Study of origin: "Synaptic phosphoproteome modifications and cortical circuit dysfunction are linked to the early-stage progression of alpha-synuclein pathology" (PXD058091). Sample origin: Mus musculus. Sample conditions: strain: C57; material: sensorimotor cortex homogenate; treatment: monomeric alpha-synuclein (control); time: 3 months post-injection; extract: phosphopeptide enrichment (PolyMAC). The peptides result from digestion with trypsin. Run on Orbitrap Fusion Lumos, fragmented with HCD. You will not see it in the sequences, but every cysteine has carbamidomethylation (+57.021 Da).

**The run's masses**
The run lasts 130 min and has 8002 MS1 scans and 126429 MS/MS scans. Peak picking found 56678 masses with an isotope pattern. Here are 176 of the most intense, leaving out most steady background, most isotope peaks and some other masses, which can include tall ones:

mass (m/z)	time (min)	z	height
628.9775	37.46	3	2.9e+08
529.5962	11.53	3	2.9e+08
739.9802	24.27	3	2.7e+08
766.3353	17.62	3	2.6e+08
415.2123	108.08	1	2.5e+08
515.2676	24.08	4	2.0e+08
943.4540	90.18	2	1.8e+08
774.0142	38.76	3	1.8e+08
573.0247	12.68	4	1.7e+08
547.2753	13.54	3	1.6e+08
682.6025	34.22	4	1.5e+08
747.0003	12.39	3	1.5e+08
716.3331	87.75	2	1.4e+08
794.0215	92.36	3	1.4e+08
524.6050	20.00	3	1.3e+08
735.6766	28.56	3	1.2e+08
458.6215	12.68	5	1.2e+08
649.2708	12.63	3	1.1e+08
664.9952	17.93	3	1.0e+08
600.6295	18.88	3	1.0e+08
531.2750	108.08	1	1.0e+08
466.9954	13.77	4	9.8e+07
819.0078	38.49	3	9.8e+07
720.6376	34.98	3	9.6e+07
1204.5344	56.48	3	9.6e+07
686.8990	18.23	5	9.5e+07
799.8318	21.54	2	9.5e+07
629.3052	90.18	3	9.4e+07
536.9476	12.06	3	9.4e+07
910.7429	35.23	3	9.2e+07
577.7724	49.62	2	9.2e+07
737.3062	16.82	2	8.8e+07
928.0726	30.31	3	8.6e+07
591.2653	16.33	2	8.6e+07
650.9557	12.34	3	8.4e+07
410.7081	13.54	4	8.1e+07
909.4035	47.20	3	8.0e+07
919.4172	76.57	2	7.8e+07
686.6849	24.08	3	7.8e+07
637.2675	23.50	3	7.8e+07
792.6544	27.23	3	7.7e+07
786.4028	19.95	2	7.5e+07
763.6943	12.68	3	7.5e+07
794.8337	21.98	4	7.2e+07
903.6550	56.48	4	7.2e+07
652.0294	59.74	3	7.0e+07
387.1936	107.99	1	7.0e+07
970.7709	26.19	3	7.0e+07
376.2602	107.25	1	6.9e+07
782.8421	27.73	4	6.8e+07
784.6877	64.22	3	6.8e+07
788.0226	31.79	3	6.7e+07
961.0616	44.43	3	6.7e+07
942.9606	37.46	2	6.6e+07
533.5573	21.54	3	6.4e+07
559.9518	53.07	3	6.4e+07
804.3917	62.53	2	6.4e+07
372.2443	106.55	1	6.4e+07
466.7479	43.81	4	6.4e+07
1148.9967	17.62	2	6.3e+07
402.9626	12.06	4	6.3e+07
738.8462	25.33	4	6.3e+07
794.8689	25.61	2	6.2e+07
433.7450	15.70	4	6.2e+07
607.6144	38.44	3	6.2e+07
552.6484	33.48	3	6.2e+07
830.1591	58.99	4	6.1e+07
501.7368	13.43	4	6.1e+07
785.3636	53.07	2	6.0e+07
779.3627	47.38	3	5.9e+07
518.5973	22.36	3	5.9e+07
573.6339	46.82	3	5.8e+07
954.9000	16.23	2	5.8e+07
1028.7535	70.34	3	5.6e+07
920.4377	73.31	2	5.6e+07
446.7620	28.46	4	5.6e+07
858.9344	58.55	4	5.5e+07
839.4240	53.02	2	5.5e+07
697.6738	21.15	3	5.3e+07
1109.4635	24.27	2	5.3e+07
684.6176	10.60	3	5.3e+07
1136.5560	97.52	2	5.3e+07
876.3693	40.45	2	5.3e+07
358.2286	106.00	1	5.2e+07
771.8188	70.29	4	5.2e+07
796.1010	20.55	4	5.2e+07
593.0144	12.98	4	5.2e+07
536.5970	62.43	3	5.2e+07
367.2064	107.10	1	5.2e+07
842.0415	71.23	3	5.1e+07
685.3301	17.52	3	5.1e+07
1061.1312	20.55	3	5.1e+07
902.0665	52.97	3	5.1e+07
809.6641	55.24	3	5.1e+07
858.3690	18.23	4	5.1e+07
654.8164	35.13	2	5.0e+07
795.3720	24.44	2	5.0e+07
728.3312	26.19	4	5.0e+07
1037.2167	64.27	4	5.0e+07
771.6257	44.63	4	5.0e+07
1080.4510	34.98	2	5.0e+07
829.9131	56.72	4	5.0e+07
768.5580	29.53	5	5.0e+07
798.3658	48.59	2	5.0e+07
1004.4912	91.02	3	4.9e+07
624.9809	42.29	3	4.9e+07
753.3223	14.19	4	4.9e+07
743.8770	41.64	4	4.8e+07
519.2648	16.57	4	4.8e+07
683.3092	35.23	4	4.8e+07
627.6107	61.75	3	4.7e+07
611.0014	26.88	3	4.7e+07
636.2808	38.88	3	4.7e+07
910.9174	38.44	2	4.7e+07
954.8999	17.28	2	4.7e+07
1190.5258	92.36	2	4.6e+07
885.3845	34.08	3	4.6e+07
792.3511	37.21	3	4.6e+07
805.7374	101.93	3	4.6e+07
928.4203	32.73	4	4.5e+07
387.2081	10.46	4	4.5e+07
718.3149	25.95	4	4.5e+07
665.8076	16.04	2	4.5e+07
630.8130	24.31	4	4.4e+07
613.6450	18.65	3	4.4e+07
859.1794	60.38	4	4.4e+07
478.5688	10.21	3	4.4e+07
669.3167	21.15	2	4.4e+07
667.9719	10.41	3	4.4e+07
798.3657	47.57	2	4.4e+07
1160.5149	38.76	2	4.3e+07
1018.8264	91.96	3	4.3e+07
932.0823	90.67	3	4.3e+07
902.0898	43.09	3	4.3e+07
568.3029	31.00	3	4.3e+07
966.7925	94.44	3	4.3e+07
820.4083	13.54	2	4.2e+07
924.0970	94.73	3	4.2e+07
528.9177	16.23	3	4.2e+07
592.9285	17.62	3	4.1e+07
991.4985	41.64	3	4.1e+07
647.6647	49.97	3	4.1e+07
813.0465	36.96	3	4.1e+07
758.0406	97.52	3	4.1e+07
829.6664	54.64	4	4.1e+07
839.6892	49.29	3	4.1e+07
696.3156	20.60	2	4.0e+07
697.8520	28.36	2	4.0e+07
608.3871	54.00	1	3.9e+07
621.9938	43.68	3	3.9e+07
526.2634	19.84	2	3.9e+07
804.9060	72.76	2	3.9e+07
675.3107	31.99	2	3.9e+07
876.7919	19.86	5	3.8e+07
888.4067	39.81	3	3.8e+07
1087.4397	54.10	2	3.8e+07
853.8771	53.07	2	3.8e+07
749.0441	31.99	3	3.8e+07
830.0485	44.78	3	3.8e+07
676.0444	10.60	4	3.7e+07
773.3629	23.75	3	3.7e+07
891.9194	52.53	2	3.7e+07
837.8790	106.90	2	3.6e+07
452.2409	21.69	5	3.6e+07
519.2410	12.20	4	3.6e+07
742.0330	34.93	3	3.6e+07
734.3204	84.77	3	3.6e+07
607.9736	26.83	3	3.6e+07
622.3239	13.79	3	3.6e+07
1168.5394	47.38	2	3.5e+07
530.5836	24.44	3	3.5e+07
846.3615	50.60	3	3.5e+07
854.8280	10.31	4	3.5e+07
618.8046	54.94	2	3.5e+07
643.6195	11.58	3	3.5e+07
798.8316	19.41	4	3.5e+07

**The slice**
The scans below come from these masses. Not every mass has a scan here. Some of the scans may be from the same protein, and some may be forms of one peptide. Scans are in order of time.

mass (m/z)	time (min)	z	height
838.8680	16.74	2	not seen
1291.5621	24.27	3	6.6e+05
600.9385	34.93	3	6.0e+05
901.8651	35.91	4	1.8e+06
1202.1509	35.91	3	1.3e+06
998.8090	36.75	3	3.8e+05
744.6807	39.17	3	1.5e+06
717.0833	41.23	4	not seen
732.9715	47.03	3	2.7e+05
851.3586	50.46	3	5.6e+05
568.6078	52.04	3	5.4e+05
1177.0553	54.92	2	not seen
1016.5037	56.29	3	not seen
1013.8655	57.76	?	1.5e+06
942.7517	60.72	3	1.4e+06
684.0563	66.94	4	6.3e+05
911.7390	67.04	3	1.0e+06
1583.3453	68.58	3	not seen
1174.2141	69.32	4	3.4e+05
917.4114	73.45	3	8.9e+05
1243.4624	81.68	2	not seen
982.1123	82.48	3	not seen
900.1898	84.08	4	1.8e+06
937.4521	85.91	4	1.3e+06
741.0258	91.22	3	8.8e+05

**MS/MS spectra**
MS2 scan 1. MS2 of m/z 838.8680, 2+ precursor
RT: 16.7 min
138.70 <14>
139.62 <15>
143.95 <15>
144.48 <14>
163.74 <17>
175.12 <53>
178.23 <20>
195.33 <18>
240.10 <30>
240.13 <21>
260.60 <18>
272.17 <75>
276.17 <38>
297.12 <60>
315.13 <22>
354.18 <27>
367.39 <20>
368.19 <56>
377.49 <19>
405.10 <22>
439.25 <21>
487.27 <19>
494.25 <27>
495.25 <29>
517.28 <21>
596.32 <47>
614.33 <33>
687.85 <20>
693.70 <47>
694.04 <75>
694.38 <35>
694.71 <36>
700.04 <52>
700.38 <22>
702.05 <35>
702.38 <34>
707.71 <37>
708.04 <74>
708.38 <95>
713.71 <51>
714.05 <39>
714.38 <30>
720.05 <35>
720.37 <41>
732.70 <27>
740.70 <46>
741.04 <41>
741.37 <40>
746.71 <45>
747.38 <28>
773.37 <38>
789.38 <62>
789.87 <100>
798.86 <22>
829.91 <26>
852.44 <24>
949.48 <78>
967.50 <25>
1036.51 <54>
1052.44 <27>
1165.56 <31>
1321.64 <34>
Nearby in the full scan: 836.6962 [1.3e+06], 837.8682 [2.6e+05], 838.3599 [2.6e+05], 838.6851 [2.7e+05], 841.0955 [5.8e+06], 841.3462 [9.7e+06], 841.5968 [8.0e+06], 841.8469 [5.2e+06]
Candidate: EQGVES[Phospho]PGAQPASSPR
Chance of being right: 0.65
Close rivals: EQGVESPGAQPASS[Phospho]PR - 0.30
Same sequence; the site is what is uncertain.
Source protein: Alpha-taxilin (Txlna, Q6PAM1)
Fragment ions, assuming the first: 175.12: y1, 240.10: b2-H2O, 272.17: y2, 297.12: b3-H2O, 315.13: b3, 354.18: internal-PGAQ, 368.19: internal-AQPA, 517.28: y5, 596.32: y6-H2O, 614.33: y6, 789.87: precursor-H3PO4++, 852.44: y9-H2O, 949.48: y10-H2O, 967.50: y10, 1036.51: y11-H3PO4, 1165.56: y12-H3PO4, 1321.64: y14-H3PO4

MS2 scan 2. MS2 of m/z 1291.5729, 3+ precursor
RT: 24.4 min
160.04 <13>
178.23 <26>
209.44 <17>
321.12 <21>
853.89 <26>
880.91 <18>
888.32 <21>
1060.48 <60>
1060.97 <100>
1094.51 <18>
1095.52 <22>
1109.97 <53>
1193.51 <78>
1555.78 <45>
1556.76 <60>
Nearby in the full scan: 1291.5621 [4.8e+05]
Candidate: not identified

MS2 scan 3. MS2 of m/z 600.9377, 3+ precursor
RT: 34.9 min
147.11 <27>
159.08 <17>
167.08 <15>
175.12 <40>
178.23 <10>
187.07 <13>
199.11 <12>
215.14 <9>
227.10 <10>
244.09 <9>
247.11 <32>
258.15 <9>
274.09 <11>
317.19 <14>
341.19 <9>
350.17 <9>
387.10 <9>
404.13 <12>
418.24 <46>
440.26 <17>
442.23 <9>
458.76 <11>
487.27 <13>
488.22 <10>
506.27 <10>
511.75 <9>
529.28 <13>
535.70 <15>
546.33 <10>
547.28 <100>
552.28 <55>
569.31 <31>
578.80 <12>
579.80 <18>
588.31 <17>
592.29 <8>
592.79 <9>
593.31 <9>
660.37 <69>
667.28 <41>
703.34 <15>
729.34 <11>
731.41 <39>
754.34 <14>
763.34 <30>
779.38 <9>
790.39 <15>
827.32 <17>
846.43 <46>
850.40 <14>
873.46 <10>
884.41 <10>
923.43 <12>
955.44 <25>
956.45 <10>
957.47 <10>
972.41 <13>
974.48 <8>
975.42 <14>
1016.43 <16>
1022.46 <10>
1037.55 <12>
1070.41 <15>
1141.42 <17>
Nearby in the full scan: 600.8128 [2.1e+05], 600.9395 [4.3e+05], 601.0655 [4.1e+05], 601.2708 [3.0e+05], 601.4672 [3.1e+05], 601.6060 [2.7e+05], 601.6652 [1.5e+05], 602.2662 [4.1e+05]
Candidate: TRS[Phospho]LECQDALETAAR
Chance of being right: 0.95
Source protein: ATP-binding cassette sub-family C member 5 (Abcc5, Q9R1X5)
Fragment ions: 159.08: internal-DA-CO, 175.12: y1, 187.07: internal-DA, 244.09: internal-QD, 258.15: b2, 317.19: y3, 404.13: internal-CQD, 418.24: y4, 440.26: b4-H3PO4, 529.28: y5-H2O, 535.70: b8++, 547.28: y5, 569.31: b5-H3PO4, 660.37: y6, 667.28: b5, 729.34: b6-H3PO4, 731.41: y7, 827.32: b6, 846.43: y8, 957.47: y9-NH3, 972.41: b8-H3PO4, 974.48: y9, 1070.41: b8, 1141.42: b9

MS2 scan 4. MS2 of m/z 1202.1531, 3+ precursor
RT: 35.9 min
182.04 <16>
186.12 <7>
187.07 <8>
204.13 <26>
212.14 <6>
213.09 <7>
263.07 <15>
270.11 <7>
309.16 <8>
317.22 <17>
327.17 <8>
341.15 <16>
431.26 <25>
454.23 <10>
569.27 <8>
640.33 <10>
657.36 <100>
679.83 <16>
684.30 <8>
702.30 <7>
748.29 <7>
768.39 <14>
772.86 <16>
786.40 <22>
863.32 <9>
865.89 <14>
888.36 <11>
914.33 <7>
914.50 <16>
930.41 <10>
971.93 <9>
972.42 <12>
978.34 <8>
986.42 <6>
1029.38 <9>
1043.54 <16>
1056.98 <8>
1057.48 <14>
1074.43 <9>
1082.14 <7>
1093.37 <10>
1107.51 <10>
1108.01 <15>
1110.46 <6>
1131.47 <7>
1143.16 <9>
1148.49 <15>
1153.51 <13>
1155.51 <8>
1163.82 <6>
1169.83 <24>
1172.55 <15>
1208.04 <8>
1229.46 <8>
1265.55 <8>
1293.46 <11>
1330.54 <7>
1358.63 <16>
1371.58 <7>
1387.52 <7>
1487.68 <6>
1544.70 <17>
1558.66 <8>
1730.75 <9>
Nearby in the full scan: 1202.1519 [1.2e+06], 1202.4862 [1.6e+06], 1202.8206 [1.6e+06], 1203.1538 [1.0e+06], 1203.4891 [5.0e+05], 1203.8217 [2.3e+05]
Candidate: DM[Oxidation]KGGQDDDDAETGLT[Phospho]EGEGEGEEEKEPENLGK
Chance of being right: 0.90
Close rivals: DM[Oxidation]KGGQDDDDAET[Phospho]GLTEGEGEGEEEKEPENLGK - 0.05
Same sequence; the site is what is uncertain.
Source protein: Synaptotagmin-2 (Syt2, P46097)
Fragment ions, assuming the first: 186.12: y2-H2O, 187.07: internal-DA, 204.13: y2, 263.07: b2, 317.22: y3, 327.17: b3-CH4SO, 341.15: internal-PEN, 431.26: y4, 454.23: internal-PENL, 569.27: b6-CH4SO, 640.33: y6-NH3, 657.36: y6, 679.83: y12++, 684.30: b7-CH4SO, 748.29: b7, 768.39: y7-H2O, 772.86: y14++, 786.40: y7, 863.32: b8, 865.89: y16++, 914.50: y8, 930.41: y17++, 971.93: y18-H3PO4++, 972.42: y18-H3PO4++ isotope, 978.34: b9, 1029.38: b10-CH4SO, 1043.54: y9, 1056.98: y20-H3PO4++, 1057.48: y20-H3PO4++ isotope, 1093.37: b10, 1107.51: y21-H3PO4++, 1108.01: y21-H3PO4++ isotope, 1229.46: b12-CH4SO, 1293.46: b12, 1358.63: y12, 1371.58: y25++, 1387.52: b14-CH4SO, 1487.68: y13, 1544.70: y14, 1558.66: y30-H3PO4++, 1730.75: y16

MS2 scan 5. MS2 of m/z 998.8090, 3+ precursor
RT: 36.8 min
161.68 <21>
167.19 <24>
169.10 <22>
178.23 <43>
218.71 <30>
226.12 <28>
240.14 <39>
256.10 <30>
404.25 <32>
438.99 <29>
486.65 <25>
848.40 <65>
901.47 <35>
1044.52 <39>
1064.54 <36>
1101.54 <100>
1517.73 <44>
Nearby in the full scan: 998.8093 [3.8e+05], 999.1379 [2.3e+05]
Candidate: LTVENS[Phospho]PKQETGITEGQGPVGEEEEKK isolated at M+1
Chance of being right: 0.35
Close rivals: LTVENSPKQETGIT[Phospho]EGQGPVGEEEEKK isolated at M+1 - 0.10; LT[Phospho]VENSPKQETGITEGQGPVGEEEEKK isolated at M+1 - 0.05; LTVENSPKQET[Phospho]GITEGQGPVGEEEEKK isolated at M+1 - 0.05; something unlisted - 0.45
Same sequence; the site is what is uncertain.
Source protein: Density-regulated protein (Denr, Q9CQJ6), if the peptide is right
Fragment ions, assuming the first: 404.25: y3, 848.40: y7, 1044.52: y9, 1101.54: y10

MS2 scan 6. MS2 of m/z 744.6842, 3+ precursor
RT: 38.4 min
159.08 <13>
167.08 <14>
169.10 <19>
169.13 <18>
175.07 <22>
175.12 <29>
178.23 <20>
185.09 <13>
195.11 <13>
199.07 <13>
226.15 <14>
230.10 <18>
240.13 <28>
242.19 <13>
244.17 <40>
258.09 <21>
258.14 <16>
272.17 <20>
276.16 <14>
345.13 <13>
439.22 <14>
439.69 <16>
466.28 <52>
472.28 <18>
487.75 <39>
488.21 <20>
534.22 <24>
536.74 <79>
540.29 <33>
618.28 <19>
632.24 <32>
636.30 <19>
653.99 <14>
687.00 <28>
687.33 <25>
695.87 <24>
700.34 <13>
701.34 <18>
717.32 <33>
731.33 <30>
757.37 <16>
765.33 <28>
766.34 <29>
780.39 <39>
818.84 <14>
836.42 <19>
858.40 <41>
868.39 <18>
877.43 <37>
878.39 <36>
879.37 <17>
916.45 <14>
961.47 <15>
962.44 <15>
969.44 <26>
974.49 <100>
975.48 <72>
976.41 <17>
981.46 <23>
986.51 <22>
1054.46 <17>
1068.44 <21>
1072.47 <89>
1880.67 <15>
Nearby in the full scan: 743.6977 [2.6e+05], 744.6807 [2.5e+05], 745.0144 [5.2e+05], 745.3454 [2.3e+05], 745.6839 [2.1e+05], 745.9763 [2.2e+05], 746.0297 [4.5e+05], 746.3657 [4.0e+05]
Candidate: SSPCSTGEILKPPPPS[Phospho]EGSPK
Chance of being right: 0.90
Source protein: Calmodulin-regulated spectrin-associated protein 3 (Camsap3, Q80VC9)
Fragment ions: 175.07: b2, 226.15: y2-H2O, 244.17: y2, 345.13: internal-SPC, 439.22: y9-H3PO4++, 439.69: y8++, 487.75: y10-H3PO4++, 488.21: y9++, 536.74: y10++, 632.24: internal-PCSTGE, 780.39: y8-H3PO4, 858.40: b16++, 877.43: y9-H3PO4, 974.49: y10-H3PO4, 1054.46: y10-H2O, 1072.47: y10

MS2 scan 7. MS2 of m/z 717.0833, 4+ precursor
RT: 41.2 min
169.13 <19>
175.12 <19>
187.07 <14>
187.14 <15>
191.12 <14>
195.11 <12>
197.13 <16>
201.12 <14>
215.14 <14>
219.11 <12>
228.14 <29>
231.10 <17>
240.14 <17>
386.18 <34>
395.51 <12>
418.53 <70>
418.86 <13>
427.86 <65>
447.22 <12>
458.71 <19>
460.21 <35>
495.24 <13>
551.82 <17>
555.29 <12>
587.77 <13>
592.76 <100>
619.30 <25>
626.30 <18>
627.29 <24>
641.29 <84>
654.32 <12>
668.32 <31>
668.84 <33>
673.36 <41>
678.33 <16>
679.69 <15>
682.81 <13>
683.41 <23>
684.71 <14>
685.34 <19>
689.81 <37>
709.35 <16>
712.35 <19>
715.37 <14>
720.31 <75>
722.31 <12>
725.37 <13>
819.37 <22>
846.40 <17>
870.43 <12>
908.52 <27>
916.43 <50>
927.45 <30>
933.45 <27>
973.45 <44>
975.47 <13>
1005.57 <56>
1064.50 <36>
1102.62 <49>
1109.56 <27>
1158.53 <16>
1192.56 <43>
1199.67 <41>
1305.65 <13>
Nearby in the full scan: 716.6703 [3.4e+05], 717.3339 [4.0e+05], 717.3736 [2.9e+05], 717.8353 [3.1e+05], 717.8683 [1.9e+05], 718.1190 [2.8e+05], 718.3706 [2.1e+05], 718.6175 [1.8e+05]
Candidate: LTVENS[Phospho]PKQETGITEGQGPVGEEEEK
Chance of being right: 0.70
Close rivals: LTVENSPKQET[Phospho]GITEGQGPVGEEEEK - 0.15; something unlisted - 0.15
Same sequence; the site is what is uncertain.
Source protein: Density-regulated protein (Denr, Q9CQJ6)
Fragment ions, assuming the first: 187.14: a2, 197.13: b2-H2O, 215.14: b2, 458.71: y8++, 682.81: b12++, 720.31: y6, 819.37: y7, 916.43: y8, 973.45: y9, 1064.50: b20-H2O++, 1158.53: y11

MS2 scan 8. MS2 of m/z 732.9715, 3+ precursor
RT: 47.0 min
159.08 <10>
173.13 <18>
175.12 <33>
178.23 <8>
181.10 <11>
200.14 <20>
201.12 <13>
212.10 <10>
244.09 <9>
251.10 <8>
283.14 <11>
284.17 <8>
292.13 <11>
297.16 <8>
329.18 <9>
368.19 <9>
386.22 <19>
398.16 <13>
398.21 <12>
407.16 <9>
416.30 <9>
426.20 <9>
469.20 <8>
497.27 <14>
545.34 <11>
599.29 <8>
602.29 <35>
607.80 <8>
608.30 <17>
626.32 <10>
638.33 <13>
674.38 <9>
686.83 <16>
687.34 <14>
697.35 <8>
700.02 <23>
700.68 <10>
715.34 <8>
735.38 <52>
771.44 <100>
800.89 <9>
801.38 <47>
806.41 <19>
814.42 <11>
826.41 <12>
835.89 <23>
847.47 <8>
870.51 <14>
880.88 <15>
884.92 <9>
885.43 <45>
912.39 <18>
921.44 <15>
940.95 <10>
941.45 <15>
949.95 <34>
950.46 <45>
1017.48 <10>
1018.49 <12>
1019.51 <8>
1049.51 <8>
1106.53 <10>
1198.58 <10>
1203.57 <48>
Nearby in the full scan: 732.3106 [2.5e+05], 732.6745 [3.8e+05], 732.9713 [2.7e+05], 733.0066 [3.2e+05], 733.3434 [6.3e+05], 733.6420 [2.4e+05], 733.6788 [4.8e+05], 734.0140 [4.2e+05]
Candidate: SAYQDYDS[Phospho]DSDVPEELKR
Chance of being right: 0.30
Close rivals: SAYQDYDSDS[Phospho]DVPEELKR - 0.25; SAYQDY[Phospho]DSDSDVPEELKR - 0.15; SAY[Phospho]QDYDSDSDVPEELKR - 0.15; something unlisted - 0.15
Same sequence; the site is what is uncertain.
Source protein: Syndetin (Vps50, Q8CI71)
Fragment ions, assuming the first: 159.08: b2, 175.12: y1, 200.14: y3-NH3++, 329.18: y5-NH3++, 386.22: y6++, 407.16: internal-YQD, 416.30: y3, 545.34: y4, 674.38: y5, 771.44: y6, 870.51: y7

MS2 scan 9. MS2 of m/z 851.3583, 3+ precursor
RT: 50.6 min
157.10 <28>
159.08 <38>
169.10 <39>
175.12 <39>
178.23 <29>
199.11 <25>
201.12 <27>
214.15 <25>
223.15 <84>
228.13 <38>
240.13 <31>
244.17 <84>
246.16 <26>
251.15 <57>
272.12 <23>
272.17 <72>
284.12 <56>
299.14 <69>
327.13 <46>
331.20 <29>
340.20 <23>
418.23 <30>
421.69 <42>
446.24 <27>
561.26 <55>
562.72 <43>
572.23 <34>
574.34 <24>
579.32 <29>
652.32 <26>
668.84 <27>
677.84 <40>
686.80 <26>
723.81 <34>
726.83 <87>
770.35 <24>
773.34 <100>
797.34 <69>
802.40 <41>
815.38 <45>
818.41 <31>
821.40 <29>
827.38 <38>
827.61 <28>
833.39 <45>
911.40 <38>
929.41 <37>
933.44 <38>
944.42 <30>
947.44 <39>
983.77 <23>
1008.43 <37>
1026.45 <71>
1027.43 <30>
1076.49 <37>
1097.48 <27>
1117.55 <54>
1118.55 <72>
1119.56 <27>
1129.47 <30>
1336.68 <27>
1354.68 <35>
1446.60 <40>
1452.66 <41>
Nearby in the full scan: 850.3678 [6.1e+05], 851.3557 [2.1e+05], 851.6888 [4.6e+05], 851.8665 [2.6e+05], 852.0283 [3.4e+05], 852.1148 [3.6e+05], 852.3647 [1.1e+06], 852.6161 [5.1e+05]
Candidate: SAEPADLMGSPTAEAPSS[Phospho]PDGEEAR
Chance of being right: 0.75
Close rivals: SAEPADLMGSPTAEAPS[Phospho]SPDGEEAR - 0.10
Same sequence; the site is what is uncertain.
Source protein: Arf-GAP with GTPase, ANK repeat and PH domain-containing protein 1 (Agap1, E9Q3K3)
Fragment ions, assuming the first: 159.08: b2, 175.12: y1, 246.16: y2, 272.12: internal-AEA, 284.12: internal-PAD, 421.69: y8-H3PO4++, 561.26: y5, 562.72: y10++, 773.34: y7, 797.34: b8-H2O, 1026.45: y10-H3PO4, 1097.48: y11-H3PO4

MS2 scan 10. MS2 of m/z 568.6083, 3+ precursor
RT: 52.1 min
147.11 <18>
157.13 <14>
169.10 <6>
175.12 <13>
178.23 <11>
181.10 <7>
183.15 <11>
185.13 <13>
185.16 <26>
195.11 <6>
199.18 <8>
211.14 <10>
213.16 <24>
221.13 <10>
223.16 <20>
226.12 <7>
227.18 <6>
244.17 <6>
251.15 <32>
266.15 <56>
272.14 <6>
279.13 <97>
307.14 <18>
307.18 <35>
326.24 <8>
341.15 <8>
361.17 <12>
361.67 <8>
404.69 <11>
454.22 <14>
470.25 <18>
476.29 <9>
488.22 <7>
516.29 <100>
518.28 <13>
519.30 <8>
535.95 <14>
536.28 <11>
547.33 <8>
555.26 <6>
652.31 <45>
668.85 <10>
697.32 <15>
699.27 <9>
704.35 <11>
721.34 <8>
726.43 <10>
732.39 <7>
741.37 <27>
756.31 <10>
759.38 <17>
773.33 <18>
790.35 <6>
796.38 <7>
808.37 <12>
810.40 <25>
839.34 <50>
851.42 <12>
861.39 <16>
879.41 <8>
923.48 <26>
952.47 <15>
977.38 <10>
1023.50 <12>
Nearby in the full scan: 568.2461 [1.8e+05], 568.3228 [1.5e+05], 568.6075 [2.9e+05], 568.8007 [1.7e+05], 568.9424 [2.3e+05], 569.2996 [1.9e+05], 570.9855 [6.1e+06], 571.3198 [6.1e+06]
Candidate: HIPPAPLASS[Phospho]PTFCK isolated at M+1
Chance of being right: 0.95
Source protein: Voltage-gated potassium channel KCNC2 (Kcnc2, Q14B80)
Fragment ions: 147.11: y1, 223.16: a2, 251.15: b2, 266.15: internal-PPA, 307.14: y2, 307.18: b6++, 361.17: y6-H3PO4++, 404.69: y7-H3PO4++, 454.22: y3, 476.29: internal-PPAPL, 516.29: b5, 555.26: y4, 652.31: y5, 721.34: y6-H3PO4, 726.43: b7, 808.37: y7-H3PO4, 879.41: y8-H3PO4, 977.38: y8

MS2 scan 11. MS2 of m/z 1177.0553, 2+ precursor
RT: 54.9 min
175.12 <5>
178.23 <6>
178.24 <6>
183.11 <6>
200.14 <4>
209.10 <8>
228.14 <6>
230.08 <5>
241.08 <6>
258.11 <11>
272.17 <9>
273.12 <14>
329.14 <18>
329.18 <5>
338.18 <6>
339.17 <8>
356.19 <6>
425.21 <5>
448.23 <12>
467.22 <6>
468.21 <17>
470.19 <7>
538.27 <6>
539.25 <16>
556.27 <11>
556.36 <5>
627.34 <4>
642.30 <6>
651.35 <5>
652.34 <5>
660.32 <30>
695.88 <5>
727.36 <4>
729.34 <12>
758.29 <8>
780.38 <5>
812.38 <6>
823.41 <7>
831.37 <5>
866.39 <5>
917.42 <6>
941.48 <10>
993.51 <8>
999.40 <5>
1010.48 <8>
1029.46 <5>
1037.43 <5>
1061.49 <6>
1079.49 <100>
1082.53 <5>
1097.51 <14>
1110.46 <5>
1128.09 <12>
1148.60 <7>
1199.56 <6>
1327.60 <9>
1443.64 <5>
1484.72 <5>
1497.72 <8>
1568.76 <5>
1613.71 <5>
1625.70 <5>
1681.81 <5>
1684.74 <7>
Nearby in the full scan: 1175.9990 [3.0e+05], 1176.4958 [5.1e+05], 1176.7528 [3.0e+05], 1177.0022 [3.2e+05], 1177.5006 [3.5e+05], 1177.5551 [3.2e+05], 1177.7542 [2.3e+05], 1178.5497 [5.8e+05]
Candidate: QVQEAIAGISSAAQATS[Phospho]PTDEAK
Chance of being right: 0.85
Close rivals: something unlisted - 0.15
Source protein: Catenin alpha-2 (Ctnna2, Q61301)
Fragment ions: 200.14: a2, 228.14: b2, 329.14: internal-QEA, 329.18: y3-H2O, 338.18: b3-H2O, 339.17: b3-NH3, 356.19: b3, 467.22: b4-H2O, 468.21: b4-NH3, 538.27: b5-H2O, 539.25: b5-NH3, 556.27: b5, 651.35: b6-H2O, 652.34: b6-NH3, 660.32: y6, 729.34: y7-H3PO4, 780.38: b8-NH3, 999.40: y9, 1613.71: y16, 1684.74: y17

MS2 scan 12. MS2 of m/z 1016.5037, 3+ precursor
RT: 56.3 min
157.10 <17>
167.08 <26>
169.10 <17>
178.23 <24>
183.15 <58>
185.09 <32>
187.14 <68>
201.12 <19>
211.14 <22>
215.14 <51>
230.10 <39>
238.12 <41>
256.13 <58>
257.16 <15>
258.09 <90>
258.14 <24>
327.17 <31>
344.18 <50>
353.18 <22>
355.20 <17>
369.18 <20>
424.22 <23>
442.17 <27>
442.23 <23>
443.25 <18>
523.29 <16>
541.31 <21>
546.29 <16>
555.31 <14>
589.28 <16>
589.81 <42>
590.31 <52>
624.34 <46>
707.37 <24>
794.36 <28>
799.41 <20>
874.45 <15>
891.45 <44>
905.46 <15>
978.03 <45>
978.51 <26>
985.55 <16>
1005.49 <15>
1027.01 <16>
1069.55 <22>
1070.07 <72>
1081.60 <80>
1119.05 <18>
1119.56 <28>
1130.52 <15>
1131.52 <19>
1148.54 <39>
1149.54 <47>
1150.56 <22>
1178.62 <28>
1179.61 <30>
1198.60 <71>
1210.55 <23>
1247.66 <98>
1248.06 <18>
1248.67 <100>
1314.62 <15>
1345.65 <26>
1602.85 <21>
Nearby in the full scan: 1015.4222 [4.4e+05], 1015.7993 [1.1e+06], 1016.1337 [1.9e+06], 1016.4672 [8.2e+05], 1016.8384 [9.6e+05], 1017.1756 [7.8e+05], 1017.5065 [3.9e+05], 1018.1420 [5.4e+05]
Candidate: VSSAPIPCPSPSPAPSAVPS[Phospho]PPKNVAAEQK
Chance of being right: 0.60
Close rivals: something unlisted - 0.40
Source protein: BAG family molecular chaperone regulator 3 (Bag3, Q9JLV1), if the peptide is right
Fragment ions: 169.10: b2-H2O, 256.13: b3-H2O, 257.16: y2-H2O, 258.14: y2-NH3, 327.17: b4-H2O, 353.18: internal-PSPA, 355.20: internal-PSAV, 369.18: internal-PSPS, 424.22: b5-H2O, 442.17: internal-PCPS, 442.23: b5, 523.29: internal-PAPSAV, 541.31: y10++, 546.29: y5, 555.31: b6, 624.34: y12-H3PO4++, 1081.60: y10, 1345.65: y12

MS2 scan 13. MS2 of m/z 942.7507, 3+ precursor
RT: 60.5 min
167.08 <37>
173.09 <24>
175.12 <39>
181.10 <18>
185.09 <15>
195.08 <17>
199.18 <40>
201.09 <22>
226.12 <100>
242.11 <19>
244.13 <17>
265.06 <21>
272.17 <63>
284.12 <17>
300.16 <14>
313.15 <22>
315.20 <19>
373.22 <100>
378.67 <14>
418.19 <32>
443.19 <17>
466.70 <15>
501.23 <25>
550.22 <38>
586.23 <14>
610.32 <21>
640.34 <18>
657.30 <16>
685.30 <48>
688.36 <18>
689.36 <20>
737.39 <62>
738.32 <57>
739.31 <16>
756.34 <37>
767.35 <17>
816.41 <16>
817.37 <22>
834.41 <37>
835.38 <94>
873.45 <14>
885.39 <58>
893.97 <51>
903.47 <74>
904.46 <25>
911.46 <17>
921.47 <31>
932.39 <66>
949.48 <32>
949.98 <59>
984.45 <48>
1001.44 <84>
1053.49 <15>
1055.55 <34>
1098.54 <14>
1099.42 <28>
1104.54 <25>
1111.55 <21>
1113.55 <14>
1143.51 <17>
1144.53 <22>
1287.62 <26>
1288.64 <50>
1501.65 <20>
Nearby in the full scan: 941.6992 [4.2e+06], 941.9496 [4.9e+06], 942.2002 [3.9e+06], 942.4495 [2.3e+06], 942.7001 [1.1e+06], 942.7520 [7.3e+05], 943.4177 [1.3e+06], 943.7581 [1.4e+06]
Candidate: LLPSSGPCVAEVSTAEEPS[Phospho]PPST[Phospho]PTR
Chance of being right: 0.70
Close rivals: LLPSSGPCVAEVSTAEEPS[Phospho]PPS[Phospho]TPTR - 0.20
Same sequence; the site is what is uncertain.
Source protein: Zinc finger ZZ-type and EF-hand domain-containing protein 1 (Zzef1, Q5SSH7)
Fragment ions, assuming the first: 175.12: y1, 199.18: a2, 242.11: internal-SGP, 300.16: internal-VAE, 373.22: y3, 418.19: y7++, 501.23: y9-H3PO4++, 550.22: y9++, 586.23: internal-PSSGPC, 640.34: y6-H3PO4, 737.39: y7-H3PO4, 738.32: y6, 817.37: y7-H2O, 835.38: y7, 911.46: b9, 1001.44: y9-H3PO4, 1099.42: y9, 1111.55: b11

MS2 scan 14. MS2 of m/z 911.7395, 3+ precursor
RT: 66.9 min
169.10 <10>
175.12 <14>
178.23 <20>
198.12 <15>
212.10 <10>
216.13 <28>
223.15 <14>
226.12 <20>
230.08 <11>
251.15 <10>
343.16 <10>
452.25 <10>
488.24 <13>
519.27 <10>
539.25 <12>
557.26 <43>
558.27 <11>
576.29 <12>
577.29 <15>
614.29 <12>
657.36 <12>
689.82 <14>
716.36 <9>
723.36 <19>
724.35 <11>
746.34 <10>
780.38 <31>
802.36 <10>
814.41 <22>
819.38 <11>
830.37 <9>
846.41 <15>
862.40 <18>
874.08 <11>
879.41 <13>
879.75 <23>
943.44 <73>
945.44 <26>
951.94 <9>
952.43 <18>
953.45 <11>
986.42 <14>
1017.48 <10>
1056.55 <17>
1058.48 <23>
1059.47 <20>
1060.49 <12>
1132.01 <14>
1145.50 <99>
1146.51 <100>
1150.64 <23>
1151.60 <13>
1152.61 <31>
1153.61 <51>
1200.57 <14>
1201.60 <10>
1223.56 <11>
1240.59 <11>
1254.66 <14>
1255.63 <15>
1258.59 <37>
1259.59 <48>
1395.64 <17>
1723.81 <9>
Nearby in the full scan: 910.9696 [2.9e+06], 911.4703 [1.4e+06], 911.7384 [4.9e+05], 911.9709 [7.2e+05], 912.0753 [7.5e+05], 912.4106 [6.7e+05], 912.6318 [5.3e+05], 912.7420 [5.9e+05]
Candidate: ASSKNDLQS[Phospho]PTEHISDYGFGGVMGR
Chance of being right: 0.90
Close rivals: ASSKNDLQSPT[Phospho]EHISDYGFGGVMGR - 0.05
Same sequence; the site is what is uncertain.
Source protein: SLIT-ROBO Rho GTPase-activating protein 3 (Srgap3, Q812A2)
Fragment ions, assuming the first: 175.12: y1, 343.16: internal-NDL, 488.24: b5, 519.27: y5, 576.29: y6, 689.82: y13-NH3++, 716.36: b7, 723.36: y7, 780.38: y8, 943.44: y9, 1058.48: y10, 1145.50: y11, 1146.51: y11 isotope, 1240.59: b12-H3PO4, 1258.59: y12, 1259.59: y12 isotope, 1395.64: y13

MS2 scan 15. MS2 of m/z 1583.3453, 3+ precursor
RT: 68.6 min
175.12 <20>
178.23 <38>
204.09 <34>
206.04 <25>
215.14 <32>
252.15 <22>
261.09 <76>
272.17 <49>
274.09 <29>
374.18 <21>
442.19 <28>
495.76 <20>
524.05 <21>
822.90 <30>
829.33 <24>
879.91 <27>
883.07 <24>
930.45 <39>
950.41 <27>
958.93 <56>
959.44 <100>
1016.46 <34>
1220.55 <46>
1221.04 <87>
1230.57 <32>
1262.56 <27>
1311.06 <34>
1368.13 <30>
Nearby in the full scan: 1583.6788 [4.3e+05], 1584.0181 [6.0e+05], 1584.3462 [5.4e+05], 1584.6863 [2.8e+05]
Candidate: no confident match

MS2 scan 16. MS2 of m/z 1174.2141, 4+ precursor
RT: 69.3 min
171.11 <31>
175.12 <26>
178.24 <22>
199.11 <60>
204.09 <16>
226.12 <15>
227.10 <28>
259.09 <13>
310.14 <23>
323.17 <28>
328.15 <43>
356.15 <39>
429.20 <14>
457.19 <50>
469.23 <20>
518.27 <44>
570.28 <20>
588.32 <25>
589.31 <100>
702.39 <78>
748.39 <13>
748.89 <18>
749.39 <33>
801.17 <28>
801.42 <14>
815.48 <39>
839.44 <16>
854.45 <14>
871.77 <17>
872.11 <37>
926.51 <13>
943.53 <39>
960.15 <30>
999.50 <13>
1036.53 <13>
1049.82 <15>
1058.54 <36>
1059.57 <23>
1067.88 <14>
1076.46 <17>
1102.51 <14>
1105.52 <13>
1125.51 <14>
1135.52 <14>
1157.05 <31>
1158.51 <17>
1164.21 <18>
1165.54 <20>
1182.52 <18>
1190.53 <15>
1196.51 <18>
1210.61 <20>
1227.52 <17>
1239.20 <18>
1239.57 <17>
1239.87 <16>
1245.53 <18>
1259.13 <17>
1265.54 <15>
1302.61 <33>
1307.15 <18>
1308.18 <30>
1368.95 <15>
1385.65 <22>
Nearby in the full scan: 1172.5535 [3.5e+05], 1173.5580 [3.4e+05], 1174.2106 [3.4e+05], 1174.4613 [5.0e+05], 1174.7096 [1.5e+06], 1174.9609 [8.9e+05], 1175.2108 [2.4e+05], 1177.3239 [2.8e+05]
Candidate: TPEELEDDS[Phospho]DFEQEDYDVRS[Phospho]RTS[Phospho]VQT[Phospho]EDDQLIAGQSAR
Chance of being right: 0.15
Close rivals: TPEELEDDS[Phospho]DFEQEDY[Phospho]DVRSRTS[Phospho]VQT[Phospho]EDDQLIAGQSAR - 0.10; TPEELEDDS[Phospho]DFEQEDYDVRSRT[Phospho]S[Phospho]VQT[Phospho]EDDQLIAGQSAR - 0.10; TPEELEDDS[Phospho]DFEQEDY[Phospho]DVRS[Phospho]RTSVQT[Phospho]EDDQLIAGQSAR - 0.10; something unlisted - 0.55
Same sequence; the site is what is uncertain.
Source protein: Catenin alpha-2 (Ctnna2, Q61301), if the peptide is right
Fragment ions, assuming the first: 171.11: a2, 175.12: y1, 199.11: b2, 227.10: internal-PE, 259.09: internal-EE, 310.14: b3-H2O, 328.15: b3, 356.15: internal-PEE, 429.20: a4, 457.19: b4, 518.27: y5, 570.28: b5, 589.31: y6, 702.39: y7, 815.48: y8, 926.51: y9-NH3, 943.53: y9

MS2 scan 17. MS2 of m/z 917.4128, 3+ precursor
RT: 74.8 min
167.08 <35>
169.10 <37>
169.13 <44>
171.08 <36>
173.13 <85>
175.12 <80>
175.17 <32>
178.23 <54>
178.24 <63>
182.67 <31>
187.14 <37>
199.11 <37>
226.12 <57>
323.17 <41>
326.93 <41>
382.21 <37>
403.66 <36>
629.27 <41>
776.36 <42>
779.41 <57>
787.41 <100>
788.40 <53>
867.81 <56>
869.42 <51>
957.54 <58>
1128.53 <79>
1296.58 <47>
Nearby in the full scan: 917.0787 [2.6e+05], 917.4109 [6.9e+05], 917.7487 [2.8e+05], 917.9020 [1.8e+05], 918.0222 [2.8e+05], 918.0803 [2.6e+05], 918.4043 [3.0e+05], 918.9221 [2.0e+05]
Candidate: unidentified

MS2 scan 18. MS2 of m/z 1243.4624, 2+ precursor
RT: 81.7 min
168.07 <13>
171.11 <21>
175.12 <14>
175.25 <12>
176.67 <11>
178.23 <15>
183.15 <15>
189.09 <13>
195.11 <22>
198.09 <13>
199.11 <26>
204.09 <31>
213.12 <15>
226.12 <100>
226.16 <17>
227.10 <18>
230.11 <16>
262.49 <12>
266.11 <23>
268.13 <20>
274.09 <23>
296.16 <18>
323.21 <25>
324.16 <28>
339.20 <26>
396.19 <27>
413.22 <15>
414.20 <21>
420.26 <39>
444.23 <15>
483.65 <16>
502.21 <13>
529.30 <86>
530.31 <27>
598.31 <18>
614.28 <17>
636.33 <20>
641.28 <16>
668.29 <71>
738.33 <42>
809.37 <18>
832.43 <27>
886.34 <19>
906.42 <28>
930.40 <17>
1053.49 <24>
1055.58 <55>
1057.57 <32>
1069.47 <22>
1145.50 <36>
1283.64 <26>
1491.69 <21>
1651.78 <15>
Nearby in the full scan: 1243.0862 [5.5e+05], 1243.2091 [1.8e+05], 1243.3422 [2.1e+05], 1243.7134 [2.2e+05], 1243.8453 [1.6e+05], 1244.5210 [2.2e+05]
Candidate: no peptide assigned

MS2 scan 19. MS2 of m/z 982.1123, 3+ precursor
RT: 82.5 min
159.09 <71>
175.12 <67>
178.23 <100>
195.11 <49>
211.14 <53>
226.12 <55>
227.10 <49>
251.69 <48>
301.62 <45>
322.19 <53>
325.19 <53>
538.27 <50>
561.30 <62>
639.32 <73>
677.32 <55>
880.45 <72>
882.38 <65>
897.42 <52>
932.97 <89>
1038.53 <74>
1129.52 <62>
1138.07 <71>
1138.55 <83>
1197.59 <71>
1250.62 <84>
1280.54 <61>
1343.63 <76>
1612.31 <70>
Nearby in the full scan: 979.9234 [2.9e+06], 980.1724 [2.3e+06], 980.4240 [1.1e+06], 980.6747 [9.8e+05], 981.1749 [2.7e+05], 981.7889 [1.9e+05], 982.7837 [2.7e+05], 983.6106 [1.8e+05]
Candidate: TGLEQEEQPLNLSDS[Phospho]PSSAQLTSEFR isolated at M+1
Chance of being right: 0.50
Close rivals: TGLEQEEQPLNLS[Phospho]DSPSSAQLTSEFR isolated at M+1 - 0.15; TGLEQEEQPLNLSDSPS[Phospho]SAQLTSEFR isolated at M+1 - 0.05; T[Phospho]GLEQEEQPLN[Deamidated]LSDSPSSAQLTSEFR - 0.05; something unlisted - 0.25
Source protein: Nucleolar protein 4 (Nol4, P60954), if the peptide is right
Fragment ions, assuming the first: 175.12: y1, 226.12: y3++, 322.19: y2, 538.27: y4, 639.32: y5, 880.45: y7, 897.42: b8-H2O, 1038.53: y9

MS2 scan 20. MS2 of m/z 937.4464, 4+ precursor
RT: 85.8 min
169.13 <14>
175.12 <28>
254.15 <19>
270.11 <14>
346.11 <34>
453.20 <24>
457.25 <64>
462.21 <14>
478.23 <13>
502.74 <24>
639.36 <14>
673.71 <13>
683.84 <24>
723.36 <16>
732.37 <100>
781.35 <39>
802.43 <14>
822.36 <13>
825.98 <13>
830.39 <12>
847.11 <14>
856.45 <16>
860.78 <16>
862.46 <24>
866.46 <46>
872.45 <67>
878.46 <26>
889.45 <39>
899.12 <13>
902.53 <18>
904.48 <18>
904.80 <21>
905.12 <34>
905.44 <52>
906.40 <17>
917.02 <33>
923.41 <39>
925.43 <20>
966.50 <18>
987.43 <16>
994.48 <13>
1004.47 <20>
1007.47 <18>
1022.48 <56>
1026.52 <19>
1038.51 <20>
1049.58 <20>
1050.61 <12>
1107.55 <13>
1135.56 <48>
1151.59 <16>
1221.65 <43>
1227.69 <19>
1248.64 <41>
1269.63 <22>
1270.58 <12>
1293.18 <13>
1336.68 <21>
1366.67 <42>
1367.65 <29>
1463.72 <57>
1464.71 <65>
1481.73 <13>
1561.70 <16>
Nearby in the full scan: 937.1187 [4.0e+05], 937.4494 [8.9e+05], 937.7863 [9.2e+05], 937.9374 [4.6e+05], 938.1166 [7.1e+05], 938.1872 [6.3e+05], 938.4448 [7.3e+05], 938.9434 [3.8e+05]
Candidate: none found

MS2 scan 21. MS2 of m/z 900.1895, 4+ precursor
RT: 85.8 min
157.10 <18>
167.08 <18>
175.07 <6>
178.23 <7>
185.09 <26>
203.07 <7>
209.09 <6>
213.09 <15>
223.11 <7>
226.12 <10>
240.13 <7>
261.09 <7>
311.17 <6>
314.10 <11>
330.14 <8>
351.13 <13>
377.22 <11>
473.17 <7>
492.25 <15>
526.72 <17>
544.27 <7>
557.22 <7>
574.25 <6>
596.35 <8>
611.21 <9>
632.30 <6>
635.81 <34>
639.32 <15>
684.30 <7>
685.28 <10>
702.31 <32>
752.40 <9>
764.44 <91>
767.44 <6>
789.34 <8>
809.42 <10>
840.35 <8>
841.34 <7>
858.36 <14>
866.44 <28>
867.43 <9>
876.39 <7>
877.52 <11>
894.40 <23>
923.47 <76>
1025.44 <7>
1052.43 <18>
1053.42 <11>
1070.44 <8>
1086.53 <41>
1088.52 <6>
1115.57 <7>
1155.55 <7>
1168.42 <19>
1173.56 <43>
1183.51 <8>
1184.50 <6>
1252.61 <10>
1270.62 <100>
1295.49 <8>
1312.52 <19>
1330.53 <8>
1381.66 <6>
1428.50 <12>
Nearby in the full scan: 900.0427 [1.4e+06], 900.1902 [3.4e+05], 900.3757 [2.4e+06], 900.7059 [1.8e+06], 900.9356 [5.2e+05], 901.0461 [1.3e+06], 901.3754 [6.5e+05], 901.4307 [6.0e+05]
Candidate: SSPQLDPLRKS[Phospho]PTMEQAVQTAS[Phospho]AHLPAPAPVGR
Chance of being right: 0.15
Close rivals: SS[Phospho]PQLDPLRKS[Phospho]PTMEQAVQTASAHLPAPAPVGR - 0.05; SSPQLDPLRKS[Phospho]PT[Phospho]MEQAVQTASAHLPAPAPVGR - 0.05; S[Phospho]SPQLDPLRKS[Phospho]PTMEQAVQTASAHLPAPAPVGR - 0.05; something unlisted - 0.70
Same sequence; the site is what is uncertain.
Source protein: Protein LSM14 homolog A (Lsm14a, Q8K2F8), if the peptide is right
Fragment ions, assuming the first: 175.07: b2, 596.35: y6, 764.44: y8, 877.52: y9, 1173.56: b21++, 1252.61: y12

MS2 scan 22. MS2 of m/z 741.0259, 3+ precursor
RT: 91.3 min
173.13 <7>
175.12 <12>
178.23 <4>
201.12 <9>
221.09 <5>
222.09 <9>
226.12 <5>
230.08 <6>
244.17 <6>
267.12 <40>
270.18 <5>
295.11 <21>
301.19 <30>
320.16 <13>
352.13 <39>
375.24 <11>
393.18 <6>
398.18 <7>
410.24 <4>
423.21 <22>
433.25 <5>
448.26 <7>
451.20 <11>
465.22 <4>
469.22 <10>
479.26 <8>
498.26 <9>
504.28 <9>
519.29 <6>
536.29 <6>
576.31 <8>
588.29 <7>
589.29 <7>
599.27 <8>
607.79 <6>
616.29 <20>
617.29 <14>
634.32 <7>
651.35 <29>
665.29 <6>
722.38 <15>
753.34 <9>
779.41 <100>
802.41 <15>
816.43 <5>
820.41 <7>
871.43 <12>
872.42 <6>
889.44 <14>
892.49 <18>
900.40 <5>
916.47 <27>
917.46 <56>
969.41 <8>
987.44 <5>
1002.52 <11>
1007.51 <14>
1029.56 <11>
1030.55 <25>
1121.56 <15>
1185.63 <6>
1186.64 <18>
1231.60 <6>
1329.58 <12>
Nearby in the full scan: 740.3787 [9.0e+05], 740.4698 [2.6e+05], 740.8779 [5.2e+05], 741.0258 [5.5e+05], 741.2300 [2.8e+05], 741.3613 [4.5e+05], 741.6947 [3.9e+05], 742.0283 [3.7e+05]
Candidate: [Gln->pyro-Glu]-QGLKS[Phospho]PPESLNDLGAFESLR
Chance of being right: 0.99
Source protein: Syndetin (Vps50, Q8CI71)
Fragment ions: 173.13: internal-SL-CO, 175.12: y1, 201.12: internal-SL, 230.08: internal-ND, 375.24: y3, 410.24: b4, 479.26: b5-H3PO4, 504.28: y4, 576.31: b6-H3PO4, 634.32: y5-NH3, 651.35: y5, 665.29: b12++, 722.38: y6, 779.41: y7, 802.41: b8-H3PO4, 889.44: b9-H3PO4, 892.49: y8, 969.41: b9-H2O, 1002.52: b10-H3PO4, 1007.51: y9, 1121.56: y10, 1231.60: b12-H3PO4, 1329.58: b12
Likely interfering peptide: MYGVLPWNAFPGK [z=2] - 295.11: b2, 301.19: y3, 352.13: b3, 448.26: y4, 451.20: b4, 519.29: y5, 916.47: y8, 1029.56: y9

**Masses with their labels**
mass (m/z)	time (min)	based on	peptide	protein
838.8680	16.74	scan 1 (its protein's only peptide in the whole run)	EQGVES[Phospho]PGAQPASSPR (site uncertain)	Txlna (rests on one peptide)
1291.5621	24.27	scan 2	unknown	-
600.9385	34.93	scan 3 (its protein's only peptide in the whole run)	TRS[Phospho]LECQDALETAAR	Abcc5 (rests on one peptide)
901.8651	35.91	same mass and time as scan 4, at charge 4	DM[Oxidation]KGGQDDDDAETGLT[Phospho]EGEGEGEEEKEPENLGK (site uncertain)	Syt2
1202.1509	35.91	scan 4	DM[Oxidation]KGGQDDDDAETGLT[Phospho]EGEGEGEEEKEPENLGK (site uncertain)	Syt2
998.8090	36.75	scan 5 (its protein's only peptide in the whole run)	LTVENS[Phospho]PKQETGITEGQGPVGEEEEKK isolated at M+1 (only a guess)	Denr, if the peptide is right (rests on one peptide)
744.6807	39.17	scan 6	SSPCSTGEILKPPPPS[Phospho]EGSPK	Camsap3
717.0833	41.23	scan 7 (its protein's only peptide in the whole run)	LTVENS[Phospho]PKQETGITEGQGPVGEEEEK (site uncertain)	Denr (rests on one peptide)
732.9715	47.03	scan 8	SAYQDYDS[Phospho]DSDVPEELKR (site uncertain)	Vps50
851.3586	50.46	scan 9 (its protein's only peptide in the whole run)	SAEPADLMGSPTAEAPSS[Phospho]PDGEEAR (site uncertain)	Agap1 (rests on one peptide)
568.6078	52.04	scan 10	HIPPAPLASS[Phospho]PTFCK isolated at M+1	Kcnc2
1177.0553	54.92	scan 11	QVQEAIAGISSAAQATS[Phospho]PTDEAK	Ctnna2
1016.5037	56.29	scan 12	VSSAPIPCPSPSPAPSAVPS[Phospho]PPKNVAAEQK (uncertain)	Bag3, if the peptide is right
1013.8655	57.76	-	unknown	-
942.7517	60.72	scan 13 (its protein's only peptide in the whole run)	LLPSSGPCVAEVSTAEEPS[Phospho]PPST[Phospho]PTR (site uncertain)	Zzef1 (rests on one peptide)
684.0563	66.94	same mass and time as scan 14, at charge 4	ASSKNDLQS[Phospho]PTEHISDYGFGGVMGR (site uncertain)	Srgap3
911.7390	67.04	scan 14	ASSKNDLQS[Phospho]PTEHISDYGFGGVMGR (site uncertain)	Srgap3
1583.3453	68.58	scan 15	unknown	-
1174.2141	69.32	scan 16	TPEELEDDS[Phospho]DFEQEDYDVRS[Phospho]RTS[Phospho]VQT[Phospho]EDDQLIAGQSAR (only a guess)	Ctnna2, if the peptide is right
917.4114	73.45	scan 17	unknown	-
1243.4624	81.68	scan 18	unknown	-
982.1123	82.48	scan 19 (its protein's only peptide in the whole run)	TGLEQEEQPLNLSDS[Phospho]PSSAQLTSEFR isolated at M+1 (only a guess)	Nol4, if the peptide is right (rests on one peptide)
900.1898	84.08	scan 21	SSPQLDPLRKS[Phospho]PTMEQAVQTAS[Phospho]AHLPAPAPVGR (only a guess)	Lsm14a, if the peptide is right
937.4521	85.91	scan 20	unknown	-
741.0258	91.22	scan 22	[Gln->pyro-Glu]-QGLKS[Phospho]PPESLNDLGAFESLR	Vps50

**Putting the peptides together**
- Scans 8 and 22: 2 peptides of Syndetin (Vps50, Q8CI71). These scans cover residues 11-30 and 552-569 of its 964 residues.